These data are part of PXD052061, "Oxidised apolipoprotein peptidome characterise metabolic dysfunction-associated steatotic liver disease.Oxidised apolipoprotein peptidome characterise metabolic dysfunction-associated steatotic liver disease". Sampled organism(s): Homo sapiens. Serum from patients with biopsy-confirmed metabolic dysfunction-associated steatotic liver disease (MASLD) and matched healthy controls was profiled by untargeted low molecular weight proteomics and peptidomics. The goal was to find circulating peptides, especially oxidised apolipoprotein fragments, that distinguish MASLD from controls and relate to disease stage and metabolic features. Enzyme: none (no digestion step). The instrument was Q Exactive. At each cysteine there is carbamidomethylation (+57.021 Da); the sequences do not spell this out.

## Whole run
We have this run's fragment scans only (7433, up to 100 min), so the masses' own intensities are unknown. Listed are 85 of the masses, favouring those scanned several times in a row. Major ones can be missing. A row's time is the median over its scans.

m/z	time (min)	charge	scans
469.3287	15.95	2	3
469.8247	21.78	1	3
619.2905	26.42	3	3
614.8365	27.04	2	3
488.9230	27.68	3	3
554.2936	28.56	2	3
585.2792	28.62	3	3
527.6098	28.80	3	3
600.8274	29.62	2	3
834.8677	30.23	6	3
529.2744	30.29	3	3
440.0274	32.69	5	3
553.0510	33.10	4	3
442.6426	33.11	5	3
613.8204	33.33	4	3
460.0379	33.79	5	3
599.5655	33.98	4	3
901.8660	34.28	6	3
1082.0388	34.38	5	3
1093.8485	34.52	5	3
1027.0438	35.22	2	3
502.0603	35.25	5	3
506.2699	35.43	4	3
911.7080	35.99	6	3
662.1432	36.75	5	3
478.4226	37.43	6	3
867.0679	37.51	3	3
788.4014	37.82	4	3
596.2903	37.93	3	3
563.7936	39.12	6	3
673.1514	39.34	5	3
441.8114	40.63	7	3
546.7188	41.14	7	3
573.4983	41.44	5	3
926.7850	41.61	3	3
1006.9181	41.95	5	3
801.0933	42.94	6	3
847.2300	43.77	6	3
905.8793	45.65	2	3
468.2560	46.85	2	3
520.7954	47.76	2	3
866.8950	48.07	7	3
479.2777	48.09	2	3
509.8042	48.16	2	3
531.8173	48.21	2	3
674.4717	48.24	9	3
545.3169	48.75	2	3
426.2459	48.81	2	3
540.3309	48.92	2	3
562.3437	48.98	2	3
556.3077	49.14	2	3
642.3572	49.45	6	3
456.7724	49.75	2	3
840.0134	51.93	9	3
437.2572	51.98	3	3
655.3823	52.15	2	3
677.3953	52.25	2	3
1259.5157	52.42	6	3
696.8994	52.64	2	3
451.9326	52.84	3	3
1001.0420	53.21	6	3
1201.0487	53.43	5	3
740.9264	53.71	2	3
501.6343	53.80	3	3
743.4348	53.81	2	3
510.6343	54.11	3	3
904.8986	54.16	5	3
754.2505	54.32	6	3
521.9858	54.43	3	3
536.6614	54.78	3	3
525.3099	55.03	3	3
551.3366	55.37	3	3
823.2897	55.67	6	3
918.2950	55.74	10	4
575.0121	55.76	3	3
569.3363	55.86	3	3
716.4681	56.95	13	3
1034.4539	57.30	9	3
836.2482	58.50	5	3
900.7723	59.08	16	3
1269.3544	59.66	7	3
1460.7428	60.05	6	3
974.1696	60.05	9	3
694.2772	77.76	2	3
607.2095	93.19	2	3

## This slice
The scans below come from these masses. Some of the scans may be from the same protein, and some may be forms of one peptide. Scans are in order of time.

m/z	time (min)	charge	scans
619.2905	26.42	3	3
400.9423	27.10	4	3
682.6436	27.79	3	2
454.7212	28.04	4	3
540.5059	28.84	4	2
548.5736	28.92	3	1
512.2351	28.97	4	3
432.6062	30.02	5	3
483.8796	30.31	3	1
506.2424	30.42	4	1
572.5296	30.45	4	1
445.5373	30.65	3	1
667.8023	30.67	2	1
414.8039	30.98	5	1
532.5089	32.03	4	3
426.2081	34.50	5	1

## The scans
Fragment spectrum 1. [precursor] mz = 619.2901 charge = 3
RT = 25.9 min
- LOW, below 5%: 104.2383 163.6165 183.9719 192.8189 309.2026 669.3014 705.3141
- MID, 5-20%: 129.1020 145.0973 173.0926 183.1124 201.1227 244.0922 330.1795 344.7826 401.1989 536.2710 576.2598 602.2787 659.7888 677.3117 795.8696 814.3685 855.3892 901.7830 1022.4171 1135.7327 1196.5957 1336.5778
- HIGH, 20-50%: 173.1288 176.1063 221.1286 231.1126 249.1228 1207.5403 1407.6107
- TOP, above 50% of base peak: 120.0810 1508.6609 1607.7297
Labelled peaks:
1336.5778: y11
1407.6107: y12 +A
1508.6609: y13 +T
1607.7297: y14 +V
249.1228: b2 +FT
659.7888: y11-H2O 2+
231.1126: b2-H2O
330.1795: b3-H2O
221.1286: a2
145.0973: internal TA-CO
173.0926: internal TA
173.1288: internal TV-CO
183.1124: internal TV-H2O
201.1227: internal TV
120.0810: immonium F
Proposed sequence: FTVTAWDSQTAEKWDA (90%)
Protein: Cadherin-4 (CDH4, P55283)

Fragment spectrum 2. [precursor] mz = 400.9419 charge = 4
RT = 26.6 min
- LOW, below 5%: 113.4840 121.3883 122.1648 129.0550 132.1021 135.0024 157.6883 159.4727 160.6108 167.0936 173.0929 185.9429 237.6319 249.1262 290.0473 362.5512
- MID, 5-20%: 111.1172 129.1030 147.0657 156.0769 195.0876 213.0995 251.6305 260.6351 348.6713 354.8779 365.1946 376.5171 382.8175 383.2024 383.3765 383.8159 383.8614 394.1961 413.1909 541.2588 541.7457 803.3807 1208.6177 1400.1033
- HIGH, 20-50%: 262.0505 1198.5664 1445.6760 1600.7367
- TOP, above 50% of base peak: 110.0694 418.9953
Labelled peaks:
156.0769: y1 +H
213.0995: y2 +G
383.2024: y4 +GL
260.6351: y5 2+ +H
195.0876: b2 +HG
365.1946: b4 +LG
251.6305: b5 2+ +H
348.6713: b7 2+ +GH
413.1909: b8 2+ +E
541.2588: b10 2+ +QQ
1445.6760: b14
541.7457: y10-NH3 2+
167.0936: a2
110.0694: immonium H
Proposed sequence: HGLGHGHEQQHGLGH (99%)
Protein: Kininogen-1 (KNG1, P01042)

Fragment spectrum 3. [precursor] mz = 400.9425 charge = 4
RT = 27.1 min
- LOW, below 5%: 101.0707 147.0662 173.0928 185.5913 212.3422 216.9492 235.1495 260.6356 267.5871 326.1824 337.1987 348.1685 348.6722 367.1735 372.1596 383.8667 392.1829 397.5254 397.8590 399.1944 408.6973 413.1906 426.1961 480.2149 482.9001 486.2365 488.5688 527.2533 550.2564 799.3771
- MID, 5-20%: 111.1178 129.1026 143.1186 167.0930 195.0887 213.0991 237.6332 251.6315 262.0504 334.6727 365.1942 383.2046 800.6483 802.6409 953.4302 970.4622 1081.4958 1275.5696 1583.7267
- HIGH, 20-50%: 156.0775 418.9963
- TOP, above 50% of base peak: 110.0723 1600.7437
Same precursor as scan 2. The peaks in common include that scan's b4, b5 2+, b7 2+, b8 2+, y1, y2, y4 and y5 2+.
Labelled peaks:
156.0775: y1 +H
213.0991: y2 +G
326.1824: y3 +L
383.2046: y4 +G
260.6356: y5 2+ +H
348.1685: y9 3+
550.2564: y10 2+ +G
367.1735: y10 3+
488.5688: y14 3+
195.0887: b2 +HG
365.1942: b4 +LG
251.6315: b5 2+ +H
348.6722: b7 2+ +GH
413.1906: b8 2+ +E
953.4302: b9 +Q
1081.4958: b10 +Q
1275.5696: b12 +HG
167.0930: a2
337.1987: a4
1600.7437: p
101.0707: immonium Q
110.0723: immonium H
Proposed sequence: HGLGHGHEQQHGLGH (99%)
Protein: Kininogen-1 (KNG1, P01042)

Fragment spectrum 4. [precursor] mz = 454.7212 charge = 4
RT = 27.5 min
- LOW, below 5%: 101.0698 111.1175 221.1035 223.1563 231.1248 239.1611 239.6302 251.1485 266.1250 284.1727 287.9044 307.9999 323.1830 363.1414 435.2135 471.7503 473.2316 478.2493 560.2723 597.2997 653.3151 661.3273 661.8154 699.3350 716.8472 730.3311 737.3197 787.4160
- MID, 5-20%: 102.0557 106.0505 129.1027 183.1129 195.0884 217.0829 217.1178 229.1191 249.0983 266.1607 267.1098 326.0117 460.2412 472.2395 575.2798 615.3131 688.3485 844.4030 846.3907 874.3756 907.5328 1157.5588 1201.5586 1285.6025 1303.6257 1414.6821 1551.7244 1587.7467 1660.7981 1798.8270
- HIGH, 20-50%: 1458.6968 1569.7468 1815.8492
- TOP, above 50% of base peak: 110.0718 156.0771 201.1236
Labelled peaks:
156.0771: y1 +H
284.1727: y2 +K
478.2493: y4 +GH
239.6302: y4 2+
615.3131: y5 +H
730.3311: y6 +D
471.7503: y8 2+ +VL
597.2997: y11 2+ +GGH
661.3273: y12 2+ +Q
1458.6968: y13 +H
1587.7467: y14 +E
229.1191: b2 +DL
737.3197: b7
874.3756: b8 +H
1201.5586: b11 +VLD
1660.7981: b15
266.1607: y2-H2O
460.2412: y4-H2O
560.2723: y10-NH3 2+
1303.6257: y12-H2O
1569.7468: y14-H2O
201.1236: a2
846.3907: a8
195.0884: internal GH
249.0983: internal EH-H2O
266.1250: internal HQ
267.1098: internal EH
323.1830: internal GHK
101.0698: immonium Q
102.0557: immonium E
110.0718: immonium H
Proposed sequence: DLEHQGGHVLDHGHKH (99%)
Protein: Kininogen-1 (KNG1, P01042)

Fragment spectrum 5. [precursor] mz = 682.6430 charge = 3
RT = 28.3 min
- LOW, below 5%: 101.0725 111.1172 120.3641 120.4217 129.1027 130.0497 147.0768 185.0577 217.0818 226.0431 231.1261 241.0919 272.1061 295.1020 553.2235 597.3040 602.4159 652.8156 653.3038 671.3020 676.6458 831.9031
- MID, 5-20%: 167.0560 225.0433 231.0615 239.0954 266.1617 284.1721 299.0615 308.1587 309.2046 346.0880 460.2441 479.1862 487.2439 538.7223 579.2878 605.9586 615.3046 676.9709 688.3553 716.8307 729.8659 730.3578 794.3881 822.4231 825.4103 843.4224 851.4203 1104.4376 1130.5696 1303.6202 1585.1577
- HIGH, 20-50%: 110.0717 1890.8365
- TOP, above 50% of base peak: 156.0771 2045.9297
Against scan 4, the neutral mass is about 230.05 Da heavier. Recurring here: that scan's y1, y2, y5 and y11 2+. Moved by the same mass: scan 4's b8 to 1104.4376 (b10 here), b15 to 1890.8365 (b17 here).
Labelled peaks:
156.0771: y1 +H
284.1721: y2 +K
615.3046: y5 +HGH
308.1587: y5 2+
843.4224: y7 +LD
597.3040: y11 2+
729.8659: y13 2+ +HQ
794.3881: y14 2+ +E
605.9586: y16 3+ +DL
231.0615: b2 +DD
346.0880: b3 +D
1104.4376: b10
1890.8365: b17
266.1617: y2-H2O
460.2441: y4-H2O
825.4103: y7-H2O
652.8156: y12-NH3 2+
676.6458: p-H2O 3+
676.9709: p-NH3 3+
2045.9297: p
101.0725: immonium Q
110.0717: immonium H
Proposed sequence: DDDLEHQGGHVLDHGHKH (99%)
Protein: Kininogen-1 (KNG1, P01042)

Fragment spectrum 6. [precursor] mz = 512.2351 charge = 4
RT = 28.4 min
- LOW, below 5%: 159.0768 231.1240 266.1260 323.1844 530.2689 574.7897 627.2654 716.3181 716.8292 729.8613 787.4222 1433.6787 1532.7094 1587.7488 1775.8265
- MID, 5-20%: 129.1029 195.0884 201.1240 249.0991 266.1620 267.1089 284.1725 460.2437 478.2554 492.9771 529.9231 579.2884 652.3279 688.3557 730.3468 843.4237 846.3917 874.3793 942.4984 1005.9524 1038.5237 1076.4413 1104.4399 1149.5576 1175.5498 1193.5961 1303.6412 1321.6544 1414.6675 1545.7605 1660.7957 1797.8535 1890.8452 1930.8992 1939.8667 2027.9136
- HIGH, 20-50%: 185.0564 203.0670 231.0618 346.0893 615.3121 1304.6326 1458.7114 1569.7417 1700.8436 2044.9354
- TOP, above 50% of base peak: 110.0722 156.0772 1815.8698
Same neutral mass as scan 5, at another charge and at about the same time. Shared peaks include that scan's b3, b10, b17, y1, y2, y5, y7 and y13 2+.
Labelled peaks:
156.0772: y1 +H
284.1725: y2 +K
478.2554: y4 +GH
615.3121: y5 +H
730.3468: y6 +D
843.4237: y7 +L
942.4984: y8 +V
1193.5961: y11 +GGH
1321.6544: y12 +Q
1458.7114: y13 +H
729.8613: y13 2+
1587.7488: y14 +E
529.9231: y14 3+
1700.8436: y15 +L
1815.8698: y16 +D
1930.8992: y17 +D
231.0618: b2 +DD
346.0893: b3 +D
1104.4399: b10
716.3181: b13 2+ +VLD
1890.8452: b17
266.1620: y2-H2O
460.2437: y4-H2O
1303.6412: y12-H2O
1304.6326: y12-NH3
652.3279: y12-H2O 2+
1569.7417: y14-H2O
1797.8535: y16-H2O
203.0670: a2
1076.4413: a10
195.0884: internal GH
249.0991: internal EH-H2O
266.1260: internal HQ
267.1089: internal EH
323.1844: internal GHK
110.0722: immonium H
Proposed sequence: DDDLEHQGGHVLDHGHKH (99%)
Protein: Kininogen-1 (KNG1, P01042)

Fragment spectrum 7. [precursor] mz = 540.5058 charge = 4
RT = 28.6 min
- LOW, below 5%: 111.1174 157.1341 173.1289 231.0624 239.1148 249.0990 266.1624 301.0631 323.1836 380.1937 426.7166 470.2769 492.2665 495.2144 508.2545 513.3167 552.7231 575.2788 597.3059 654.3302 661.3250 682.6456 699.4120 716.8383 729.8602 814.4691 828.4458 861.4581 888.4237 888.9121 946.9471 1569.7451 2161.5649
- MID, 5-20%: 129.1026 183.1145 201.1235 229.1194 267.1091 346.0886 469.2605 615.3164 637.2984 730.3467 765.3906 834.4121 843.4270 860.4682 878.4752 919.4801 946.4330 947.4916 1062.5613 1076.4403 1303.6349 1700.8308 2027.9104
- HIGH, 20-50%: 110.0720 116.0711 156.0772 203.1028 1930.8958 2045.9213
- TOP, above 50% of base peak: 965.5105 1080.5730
Compared with scan 6, the neutral mass is about 113.08 Da heavier. The peaks in common include scan 6's y1, y5, y6, y7, y13 2+, y15 and y17.
Labelled peaks:
156.0772: y1 +H
615.3164: y5
730.3467: y6 +D
843.4270: y7 +L
597.3059: y11 2+
661.3250: y12 2+ +Q
729.8602: y13 2+ +H
1700.8308: y15 +LE
1930.8958: y17 +DD
2045.9213: y18 +D
682.6456: y18 3+
229.1194: b2 +LD
266.1624: y2-H2O
1303.6349: y12-H2O
1569.7451: y14-H2O
2027.9104: y18-H2O
201.1235: a2
323.1836: internal GHK
346.0886: internal DDD
380.1937: internal LEH
508.2545: internal LEHQ
110.0720: immonium H
Proposed sequence: LDDDLEHQGGHVLDHGHKH (99%)
Protein: Kininogen-1 (KNG1, P01042)

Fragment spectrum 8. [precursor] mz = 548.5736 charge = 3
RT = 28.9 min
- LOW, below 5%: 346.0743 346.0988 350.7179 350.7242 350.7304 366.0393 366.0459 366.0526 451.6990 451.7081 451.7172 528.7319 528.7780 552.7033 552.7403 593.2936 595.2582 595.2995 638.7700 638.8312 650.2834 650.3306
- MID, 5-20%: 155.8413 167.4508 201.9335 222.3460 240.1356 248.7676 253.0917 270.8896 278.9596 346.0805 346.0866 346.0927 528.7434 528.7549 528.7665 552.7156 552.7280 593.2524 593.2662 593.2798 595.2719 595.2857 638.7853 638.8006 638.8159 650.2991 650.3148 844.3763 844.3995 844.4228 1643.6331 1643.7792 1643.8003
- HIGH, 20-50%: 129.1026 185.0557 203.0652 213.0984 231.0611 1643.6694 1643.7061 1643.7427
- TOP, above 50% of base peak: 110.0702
Relative to scan 5, the neutral mass is about 402.21 Da lighter. Shared peaks include scan 5's b2 and b3. Moved by the same mass, divided by the ion's charge: that scan's y5 to 213.0984 (y2 here), y13 2+ to 528.7549 (y10 2+ here), y14 2+ to 593.2798 (y11 2+ here).
Labelled peaks:
213.0984: y2 +HG
528.7549: y10 2+
593.2798: y11 2+ +E
231.0611: b2 +DD
346.0866: b3 +D
552.7156: b10 2+
451.7081: y9-NH3 2+
593.2524: b11-H2O 2+
650.2834: b12-NH3 2+
203.0652: a2
1643.7061: p
110.0702: immonium H
Proposed sequence: DDDLEHQGGHVLDHG (90%)
Protein: Kininogen-1 (KNG1, P01042)

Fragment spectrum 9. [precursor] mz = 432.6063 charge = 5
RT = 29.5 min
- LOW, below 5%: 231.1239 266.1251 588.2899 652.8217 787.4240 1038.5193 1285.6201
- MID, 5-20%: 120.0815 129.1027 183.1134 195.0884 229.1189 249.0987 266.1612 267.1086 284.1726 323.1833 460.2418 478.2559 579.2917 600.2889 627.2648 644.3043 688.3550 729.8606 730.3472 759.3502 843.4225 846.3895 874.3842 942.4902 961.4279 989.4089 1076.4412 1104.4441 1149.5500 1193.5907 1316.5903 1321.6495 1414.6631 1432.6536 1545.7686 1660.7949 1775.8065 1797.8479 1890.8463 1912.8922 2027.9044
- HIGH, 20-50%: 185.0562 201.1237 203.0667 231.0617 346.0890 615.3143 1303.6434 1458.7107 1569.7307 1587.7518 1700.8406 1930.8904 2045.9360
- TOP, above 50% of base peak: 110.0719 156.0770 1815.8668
The same neutral mass as scan 7, at another charge. Recurring here: scan 7's y1, y5, y6, y7, y13 2+, y15, y17 and y18.
Labelled peaks:
156.0770: y1 +H
284.1726: y2 +K
478.2559: y4 +GH
615.3143: y5 +H
730.3472: y6 +D
843.4225: y7 +L
942.4902: y8 +V
1193.5907: y11 +GGH
1321.6495: y12 +Q
1458.7107: y13 +H
729.8606: y13 2+
1587.7518: y14 +E
1700.8406: y15 +L
1815.8668: y16 +D
1930.8904: y17 +D
644.3043: y17 3+
2045.9360: y18 +D
229.1189: b2 +LD
1316.5903: b12
266.1612: y2-H2O
460.2418: y4-H2O
588.2899: y11-H2O 2+
1303.6434: y12-H2O
652.8217: y12-NH3 2+
1569.7307: y14-H2O
1797.8479: y16-H2O
1912.8922: y17-H2O
2027.9044: y18-H2O
201.1237: a2
195.0884: internal GH
203.0667: internal DD-CO
231.0617: internal DD
249.0987: internal EH-H2O
266.1251: internal HQ
267.1086: internal EH
323.1833: internal GHK
346.0890: internal DDD
110.0719: immonium H
Proposed sequence: LDDDLEHQGGHVLDHGHKH (99%)
Protein: Kininogen-1 (KNG1, P01042)

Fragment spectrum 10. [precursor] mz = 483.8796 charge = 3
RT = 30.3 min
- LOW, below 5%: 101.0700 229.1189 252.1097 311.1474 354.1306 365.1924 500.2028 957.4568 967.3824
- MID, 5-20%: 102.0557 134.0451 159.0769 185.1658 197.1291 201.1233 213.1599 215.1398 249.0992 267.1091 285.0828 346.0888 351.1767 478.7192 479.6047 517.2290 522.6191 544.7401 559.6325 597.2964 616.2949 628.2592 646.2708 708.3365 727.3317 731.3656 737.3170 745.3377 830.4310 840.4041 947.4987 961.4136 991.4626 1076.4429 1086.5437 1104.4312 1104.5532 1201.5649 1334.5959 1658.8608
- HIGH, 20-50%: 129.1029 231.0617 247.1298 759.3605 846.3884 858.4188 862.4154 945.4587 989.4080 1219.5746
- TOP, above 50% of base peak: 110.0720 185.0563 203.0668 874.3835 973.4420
Against scan 5, the neutral mass is about 596.29 Da lighter. Recurring here: scan 5's b2, b3 and b10. Moved by the same mass: scan 5's y7 to 247.1298 (y2 here).
Labelled peaks:
134.0451: y1 +D
247.1298: y2 +L
597.2964: y6
862.4154: y8 +HQ
991.4626: y9 +E
1104.5532: y10 +L
1219.5746: y11 +D
1334.5959: y12 +D
231.0617: b2 +DD
346.0888: b3 +D
967.3824: b9
1104.4312: b10 +H
229.1189: y2-H2O
708.3365: y7-NH3
973.4420: y9-H2O
1086.5437: y10-H2O
1201.5649: y11-H2O
354.1306: b6-H2O 2+
203.0668: a2
1076.4429: a10
252.1097: internal GGH
351.1767: internal GGHV
101.0700: immonium Q
102.0557: immonium E
110.0720: immonium H
Proposed sequence: DDDLEHQGGHVLD (99%)
Protein: Kininogen-1 (KNG1, P01042)

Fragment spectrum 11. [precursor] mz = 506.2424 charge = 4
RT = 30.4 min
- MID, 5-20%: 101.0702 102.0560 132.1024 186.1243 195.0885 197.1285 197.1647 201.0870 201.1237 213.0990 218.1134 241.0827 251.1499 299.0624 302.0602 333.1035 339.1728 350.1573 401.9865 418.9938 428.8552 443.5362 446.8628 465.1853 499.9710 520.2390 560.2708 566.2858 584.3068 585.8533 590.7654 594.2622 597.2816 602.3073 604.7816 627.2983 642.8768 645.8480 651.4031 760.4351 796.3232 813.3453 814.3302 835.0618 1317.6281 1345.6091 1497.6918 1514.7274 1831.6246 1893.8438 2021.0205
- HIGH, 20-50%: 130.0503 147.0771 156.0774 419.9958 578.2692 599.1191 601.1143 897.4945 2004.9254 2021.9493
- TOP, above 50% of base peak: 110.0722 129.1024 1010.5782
Labelled peaks:
156.0774: y1 +H
213.0990: y2 +G
350.1573: y3 +H
465.1853: y4 +D
578.2692: y5 +L
339.1728: y6 2+ +V
597.2816: y11 2+
594.2622: y16 3+
1893.8438: y17 +L
604.7816: b11 2+
1345.6091: b12 +H
195.0885: y2-H2O
520.2390: y10-NH3 2+
1317.6281: a12
2021.9493: p
101.0702: immonium Q
102.0560: immonium E
110.0722: immonium H
Proposed sequence: KLDDDLEHQGGHVLDHGH (99%)
Protein: Kininogen-1 (KNG1, P01042)

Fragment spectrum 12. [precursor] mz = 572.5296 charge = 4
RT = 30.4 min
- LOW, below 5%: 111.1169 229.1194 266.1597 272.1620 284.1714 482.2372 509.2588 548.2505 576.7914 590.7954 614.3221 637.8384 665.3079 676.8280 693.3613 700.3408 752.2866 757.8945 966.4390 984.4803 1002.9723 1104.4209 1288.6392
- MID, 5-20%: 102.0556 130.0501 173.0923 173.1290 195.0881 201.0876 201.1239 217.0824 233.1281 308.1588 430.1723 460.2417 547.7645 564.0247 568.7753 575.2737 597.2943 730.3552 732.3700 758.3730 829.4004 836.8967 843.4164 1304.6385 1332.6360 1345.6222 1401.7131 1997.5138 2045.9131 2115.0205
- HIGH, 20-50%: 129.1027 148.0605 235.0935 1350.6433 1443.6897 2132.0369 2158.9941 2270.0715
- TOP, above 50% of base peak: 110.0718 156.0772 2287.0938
Compared with scan 9, this peptide measures about 128.09 Da heavier. Shared peaks include that scan's y1, y2, y7 and y18.
Labelled peaks:
156.0772: y1 +H
284.1714: y2 +K
308.1588: y5 2+ +HGH
843.4164: y7 +LD
597.2943: y11 2+
2045.9131: y18
2158.9941: y19 +L
700.3408: b6
829.4004: b7 +E
966.4390: b8 +H
547.7645: b9 2+ +Q
1345.6222: b12 +GGH
482.2372: b13 3+ +V
836.8967: b15 2+ +LD
2132.0369: b19
266.1597: y2-H2O
460.2417: y4-H2O
1304.6385: y12-NH3
2115.0205: b19-NH3
2287.0938: p
102.0556: immonium E
110.0718: immonium H
Proposed sequence: KLDDDLEHQGGHVLDHGHKH (99%)
Protein: Kininogen-1 (KNG1, P01042)

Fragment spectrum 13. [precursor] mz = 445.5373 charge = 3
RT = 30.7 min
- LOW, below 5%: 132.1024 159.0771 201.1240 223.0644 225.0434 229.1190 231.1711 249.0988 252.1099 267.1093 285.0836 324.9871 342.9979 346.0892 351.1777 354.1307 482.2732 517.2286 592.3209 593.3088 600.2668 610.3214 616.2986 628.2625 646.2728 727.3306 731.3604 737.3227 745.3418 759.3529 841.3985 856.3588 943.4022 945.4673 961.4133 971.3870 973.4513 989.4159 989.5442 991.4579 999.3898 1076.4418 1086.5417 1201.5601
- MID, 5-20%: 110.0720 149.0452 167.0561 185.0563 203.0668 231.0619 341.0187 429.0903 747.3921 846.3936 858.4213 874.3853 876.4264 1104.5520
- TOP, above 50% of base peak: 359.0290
Compared with scan 10, this peptide measures about 115.03 Da lighter. Shared peaks include that scan's b2 and b3. Moved by the same mass: scan 10's y2 to 132.1024 (y1 here), y6 to 482.2732 (y5 here), y8 to 747.3921 (y7 here), y11 to 1104.5520 (y10 here).
Labelled peaks:
132.1024: y1 +L
231.1711: y2 +V
482.2732: y5 +GGH
747.3921: y7 +HQ
1104.5520: y10 +DLE
231.0619: b2 +DD
346.0892: b3 +D
593.3088: y6-NH3
858.4213: y8-H2O
1086.5417: y10-H2O
1201.5601: y11-H2O
203.0668: a2
252.1099: internal GGH
351.1777: internal GGHV
110.0720: immonium H
Proposed sequence: DDDLEHQGGHVL (99%)
Protein: Kininogen-1 (KNG1, P01042)

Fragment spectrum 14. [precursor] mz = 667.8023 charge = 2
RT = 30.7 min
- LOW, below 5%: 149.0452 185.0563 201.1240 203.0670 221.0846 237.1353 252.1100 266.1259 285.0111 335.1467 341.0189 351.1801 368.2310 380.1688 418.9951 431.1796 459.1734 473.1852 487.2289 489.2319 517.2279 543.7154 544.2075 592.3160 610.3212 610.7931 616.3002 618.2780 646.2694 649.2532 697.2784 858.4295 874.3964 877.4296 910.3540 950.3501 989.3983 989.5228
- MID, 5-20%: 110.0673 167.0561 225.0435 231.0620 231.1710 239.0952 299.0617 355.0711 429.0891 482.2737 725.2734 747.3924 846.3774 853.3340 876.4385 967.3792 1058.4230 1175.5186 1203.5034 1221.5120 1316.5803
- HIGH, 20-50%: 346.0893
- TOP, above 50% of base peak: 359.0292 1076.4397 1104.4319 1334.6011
The same neutral mass as scan 13, at another charge and at about the same time. Shared peaks include that scan's b2, b3, y2, y5 and y7.
Labelled peaks:
231.1710: y2 +VL
368.2310: y3 +H
482.2737: y5 +GG
747.3924: y7 +HQ
876.4385: y8 +E
989.5228: y9 +L
231.0620: b2 +DD
346.0893: b3 +D
459.1734: b4 +L
725.2734: b6 +EH
853.3340: b7 +Q
910.3540: b8 +G
967.3792: b9 +G
1104.4319: b10 +H
1203.5034: b11 +V
858.4295: y8-H2O
950.3501: b9-NH3
543.7154: b10-H2O 2+
544.2075: b10-NH3 2+
203.0670: a2
431.1796: a4
697.2784: a6
1076.4397: a10
1175.5186: a11
1334.6011: p
252.1100: internal GGH
351.1801: internal GGHV
380.1688: internal HQGG
Proposed sequence: DDDLEHQGGHVL (99%)
Protein: Kininogen-1 (KNG1, P01042)

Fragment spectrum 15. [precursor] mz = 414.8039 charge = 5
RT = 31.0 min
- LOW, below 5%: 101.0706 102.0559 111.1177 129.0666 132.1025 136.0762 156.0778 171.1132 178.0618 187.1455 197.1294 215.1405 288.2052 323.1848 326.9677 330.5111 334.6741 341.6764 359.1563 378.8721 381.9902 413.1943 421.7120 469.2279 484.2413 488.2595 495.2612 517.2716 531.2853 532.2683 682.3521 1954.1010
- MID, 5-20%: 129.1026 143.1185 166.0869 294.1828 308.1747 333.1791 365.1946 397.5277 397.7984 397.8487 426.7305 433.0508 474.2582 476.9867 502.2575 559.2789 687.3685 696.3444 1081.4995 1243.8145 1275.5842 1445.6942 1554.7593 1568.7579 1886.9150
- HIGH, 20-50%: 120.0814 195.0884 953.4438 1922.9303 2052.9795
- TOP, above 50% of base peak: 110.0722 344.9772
Relative to scan 3, the neutral mass is about 469.24 Da heavier. Shared peaks include that scan's b2, b4, b8 2+, b9, b10 and b12. Shifted by that mass, divided by the ion's charge: scan 3's y2 to 682.3521 (y6 here), y5 2+ to 495.2612 (y9 2+ here).
Labelled peaks:
166.0869: y1 +F
294.1828: y2 +K
488.2595: y4 +GH
682.3521: y6 +GH
341.6764: y6 2+
426.7305: y8 2+ +GL
495.2612: y9 2+ +H
330.5111: y9 3+
1568.7579: y14
195.0884: b2 +HG
308.1747: b3 +L
365.1946: b4 +G
502.2575: b5 +H
559.2789: b6 +G
696.3444: b7 +H
413.1943: b8 2+ +E
953.4438: b9 +Q
1081.4995: b10 +Q
1275.5842: b12 +HG
1445.6942: b14 +LG
484.2413: b5-H2O
1886.9150: b18-H2O
474.2582: a5
531.2853: a6
143.1185: internal GL-CO
171.1132: internal GL
323.1848: internal GHK
101.0706: immonium Q
102.0559: immonium E
110.0722: immonium H
120.0814: immonium F
Proposed sequence: HGLGHGHEQQHGLGHGHKF (99%)
Protein: Kininogen-1 (KNG1, P01042)

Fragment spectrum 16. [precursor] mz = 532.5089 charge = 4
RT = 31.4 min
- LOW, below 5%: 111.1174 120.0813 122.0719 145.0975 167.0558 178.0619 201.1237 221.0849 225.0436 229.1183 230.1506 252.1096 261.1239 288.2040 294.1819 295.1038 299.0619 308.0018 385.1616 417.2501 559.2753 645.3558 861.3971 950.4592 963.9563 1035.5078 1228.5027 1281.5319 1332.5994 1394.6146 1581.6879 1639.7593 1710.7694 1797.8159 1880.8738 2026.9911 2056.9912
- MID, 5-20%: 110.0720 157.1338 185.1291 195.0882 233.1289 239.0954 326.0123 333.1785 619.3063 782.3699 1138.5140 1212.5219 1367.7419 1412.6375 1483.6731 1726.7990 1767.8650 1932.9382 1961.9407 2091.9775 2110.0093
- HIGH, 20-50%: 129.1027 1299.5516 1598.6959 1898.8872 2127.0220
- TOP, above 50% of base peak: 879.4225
Against scan 15, the neutral mass is about 57.02 Da heavier. Shared peaks include scan 15's y2. Shifted by that mass: that scan's b2 to 252.1096 (b3 here), b5 to 559.2753 (b6 here), b10 to 1138.5140 (b11 here), b12 to 1332.5994 (b13 here).
Labelled peaks:
294.1819: y2 +KF
1932.9382: y18
1035.5078: y19 2+ +H
195.0882: b2 +GH
252.1096: b3 +G
559.2753: b6 +LGH
1138.5140: b11
1332.5994: b13 +HG
1639.7593: b16 +LGH
1961.9407: b19 +GHK
2127.0220: p
110.0720: immonium H
120.0813: immonium F
Proposed sequence: GHGLGHGHEQQHGLGHGHKF (90%)
Protein: Kininogen-1 (KNG1, P01042)

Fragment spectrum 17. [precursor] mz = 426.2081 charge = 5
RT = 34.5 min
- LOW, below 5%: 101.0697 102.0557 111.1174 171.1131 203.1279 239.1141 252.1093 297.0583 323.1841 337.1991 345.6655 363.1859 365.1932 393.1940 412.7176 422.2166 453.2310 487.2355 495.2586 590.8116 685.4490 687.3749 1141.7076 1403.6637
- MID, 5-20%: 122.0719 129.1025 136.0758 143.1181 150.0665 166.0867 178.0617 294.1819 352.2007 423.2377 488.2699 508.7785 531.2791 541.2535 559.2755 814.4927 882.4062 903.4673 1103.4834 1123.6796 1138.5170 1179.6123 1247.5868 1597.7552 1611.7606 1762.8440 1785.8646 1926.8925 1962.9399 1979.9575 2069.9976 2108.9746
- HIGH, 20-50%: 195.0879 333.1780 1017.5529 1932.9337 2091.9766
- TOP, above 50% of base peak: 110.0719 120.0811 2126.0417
The same neutral mass as scan 16, at another charge, but 3 min later. Shared peaks include that scan's b2, b3, b6, b11, y2 and y18.
Labelled peaks:
166.0867: y1 +F
294.1819: y2 +K
495.2586: y9 2+
1762.8440: y16
1932.9337: y18 +GL
2069.9976: y19 +H
195.0879: b2 +GH
252.1093: b3 +G
365.1932: b4 +L
422.2166: b5 +G
559.2755: b6 +H
882.4062: b9 +GHE
1138.5170: b11 +QQ
337.1991: a4
531.2791: a6
323.1841: internal GHK
101.0697: immonium Q
102.0557: immonium E
110.0719: immonium H
120.0811: immonium F
Proposed sequence: GHGLGHGHEQQHGLGHGHKF (99%)
Protein: Kininogen-1 (KNG1, P01042)

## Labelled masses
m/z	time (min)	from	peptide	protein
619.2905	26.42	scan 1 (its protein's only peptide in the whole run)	FTVTAWDSQTAEKWDA	CDH4 (rests on one peptide)
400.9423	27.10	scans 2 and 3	HGLGHGHEQQHGLGH	KNG1
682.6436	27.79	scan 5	DDDLEHQGGHVLDHGHKH	KNG1
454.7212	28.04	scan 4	DLEHQGGHVLDHGHKH	KNG1
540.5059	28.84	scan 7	LDDDLEHQGGHVLDHGHKH	KNG1
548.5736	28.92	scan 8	DDDLEHQGGHVLDHG	KNG1
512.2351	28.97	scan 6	DDDLEHQGGHVLDHGHKH	KNG1
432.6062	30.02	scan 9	LDDDLEHQGGHVLDHGHKH	KNG1
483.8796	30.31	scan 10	DDDLEHQGGHVLD	KNG1
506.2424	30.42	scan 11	KLDDDLEHQGGHVLDHGH	KNG1
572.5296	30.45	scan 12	KLDDDLEHQGGHVLDHGHKH	KNG1
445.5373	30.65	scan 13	DDDLEHQGGHVL	KNG1
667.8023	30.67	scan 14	DDDLEHQGGHVL	KNG1
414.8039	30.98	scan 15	HGLGHGHEQQHGLGHGHKF	KNG1
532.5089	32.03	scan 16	GHGLGHGHEQQHGLGHGHKF	KNG1
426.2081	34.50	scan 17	GHGLGHGHEQQHGLGHGHKF	KNG1

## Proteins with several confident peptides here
- Scans 2, 3, 4, 5, 6, 7, 8, 9, 10, 11, 12, 13, 14, 15, 16 and 17: 11 peptides of Kininogen-1 (KNG1, P01042). These scans cover residues 458-497 of its 644 residues.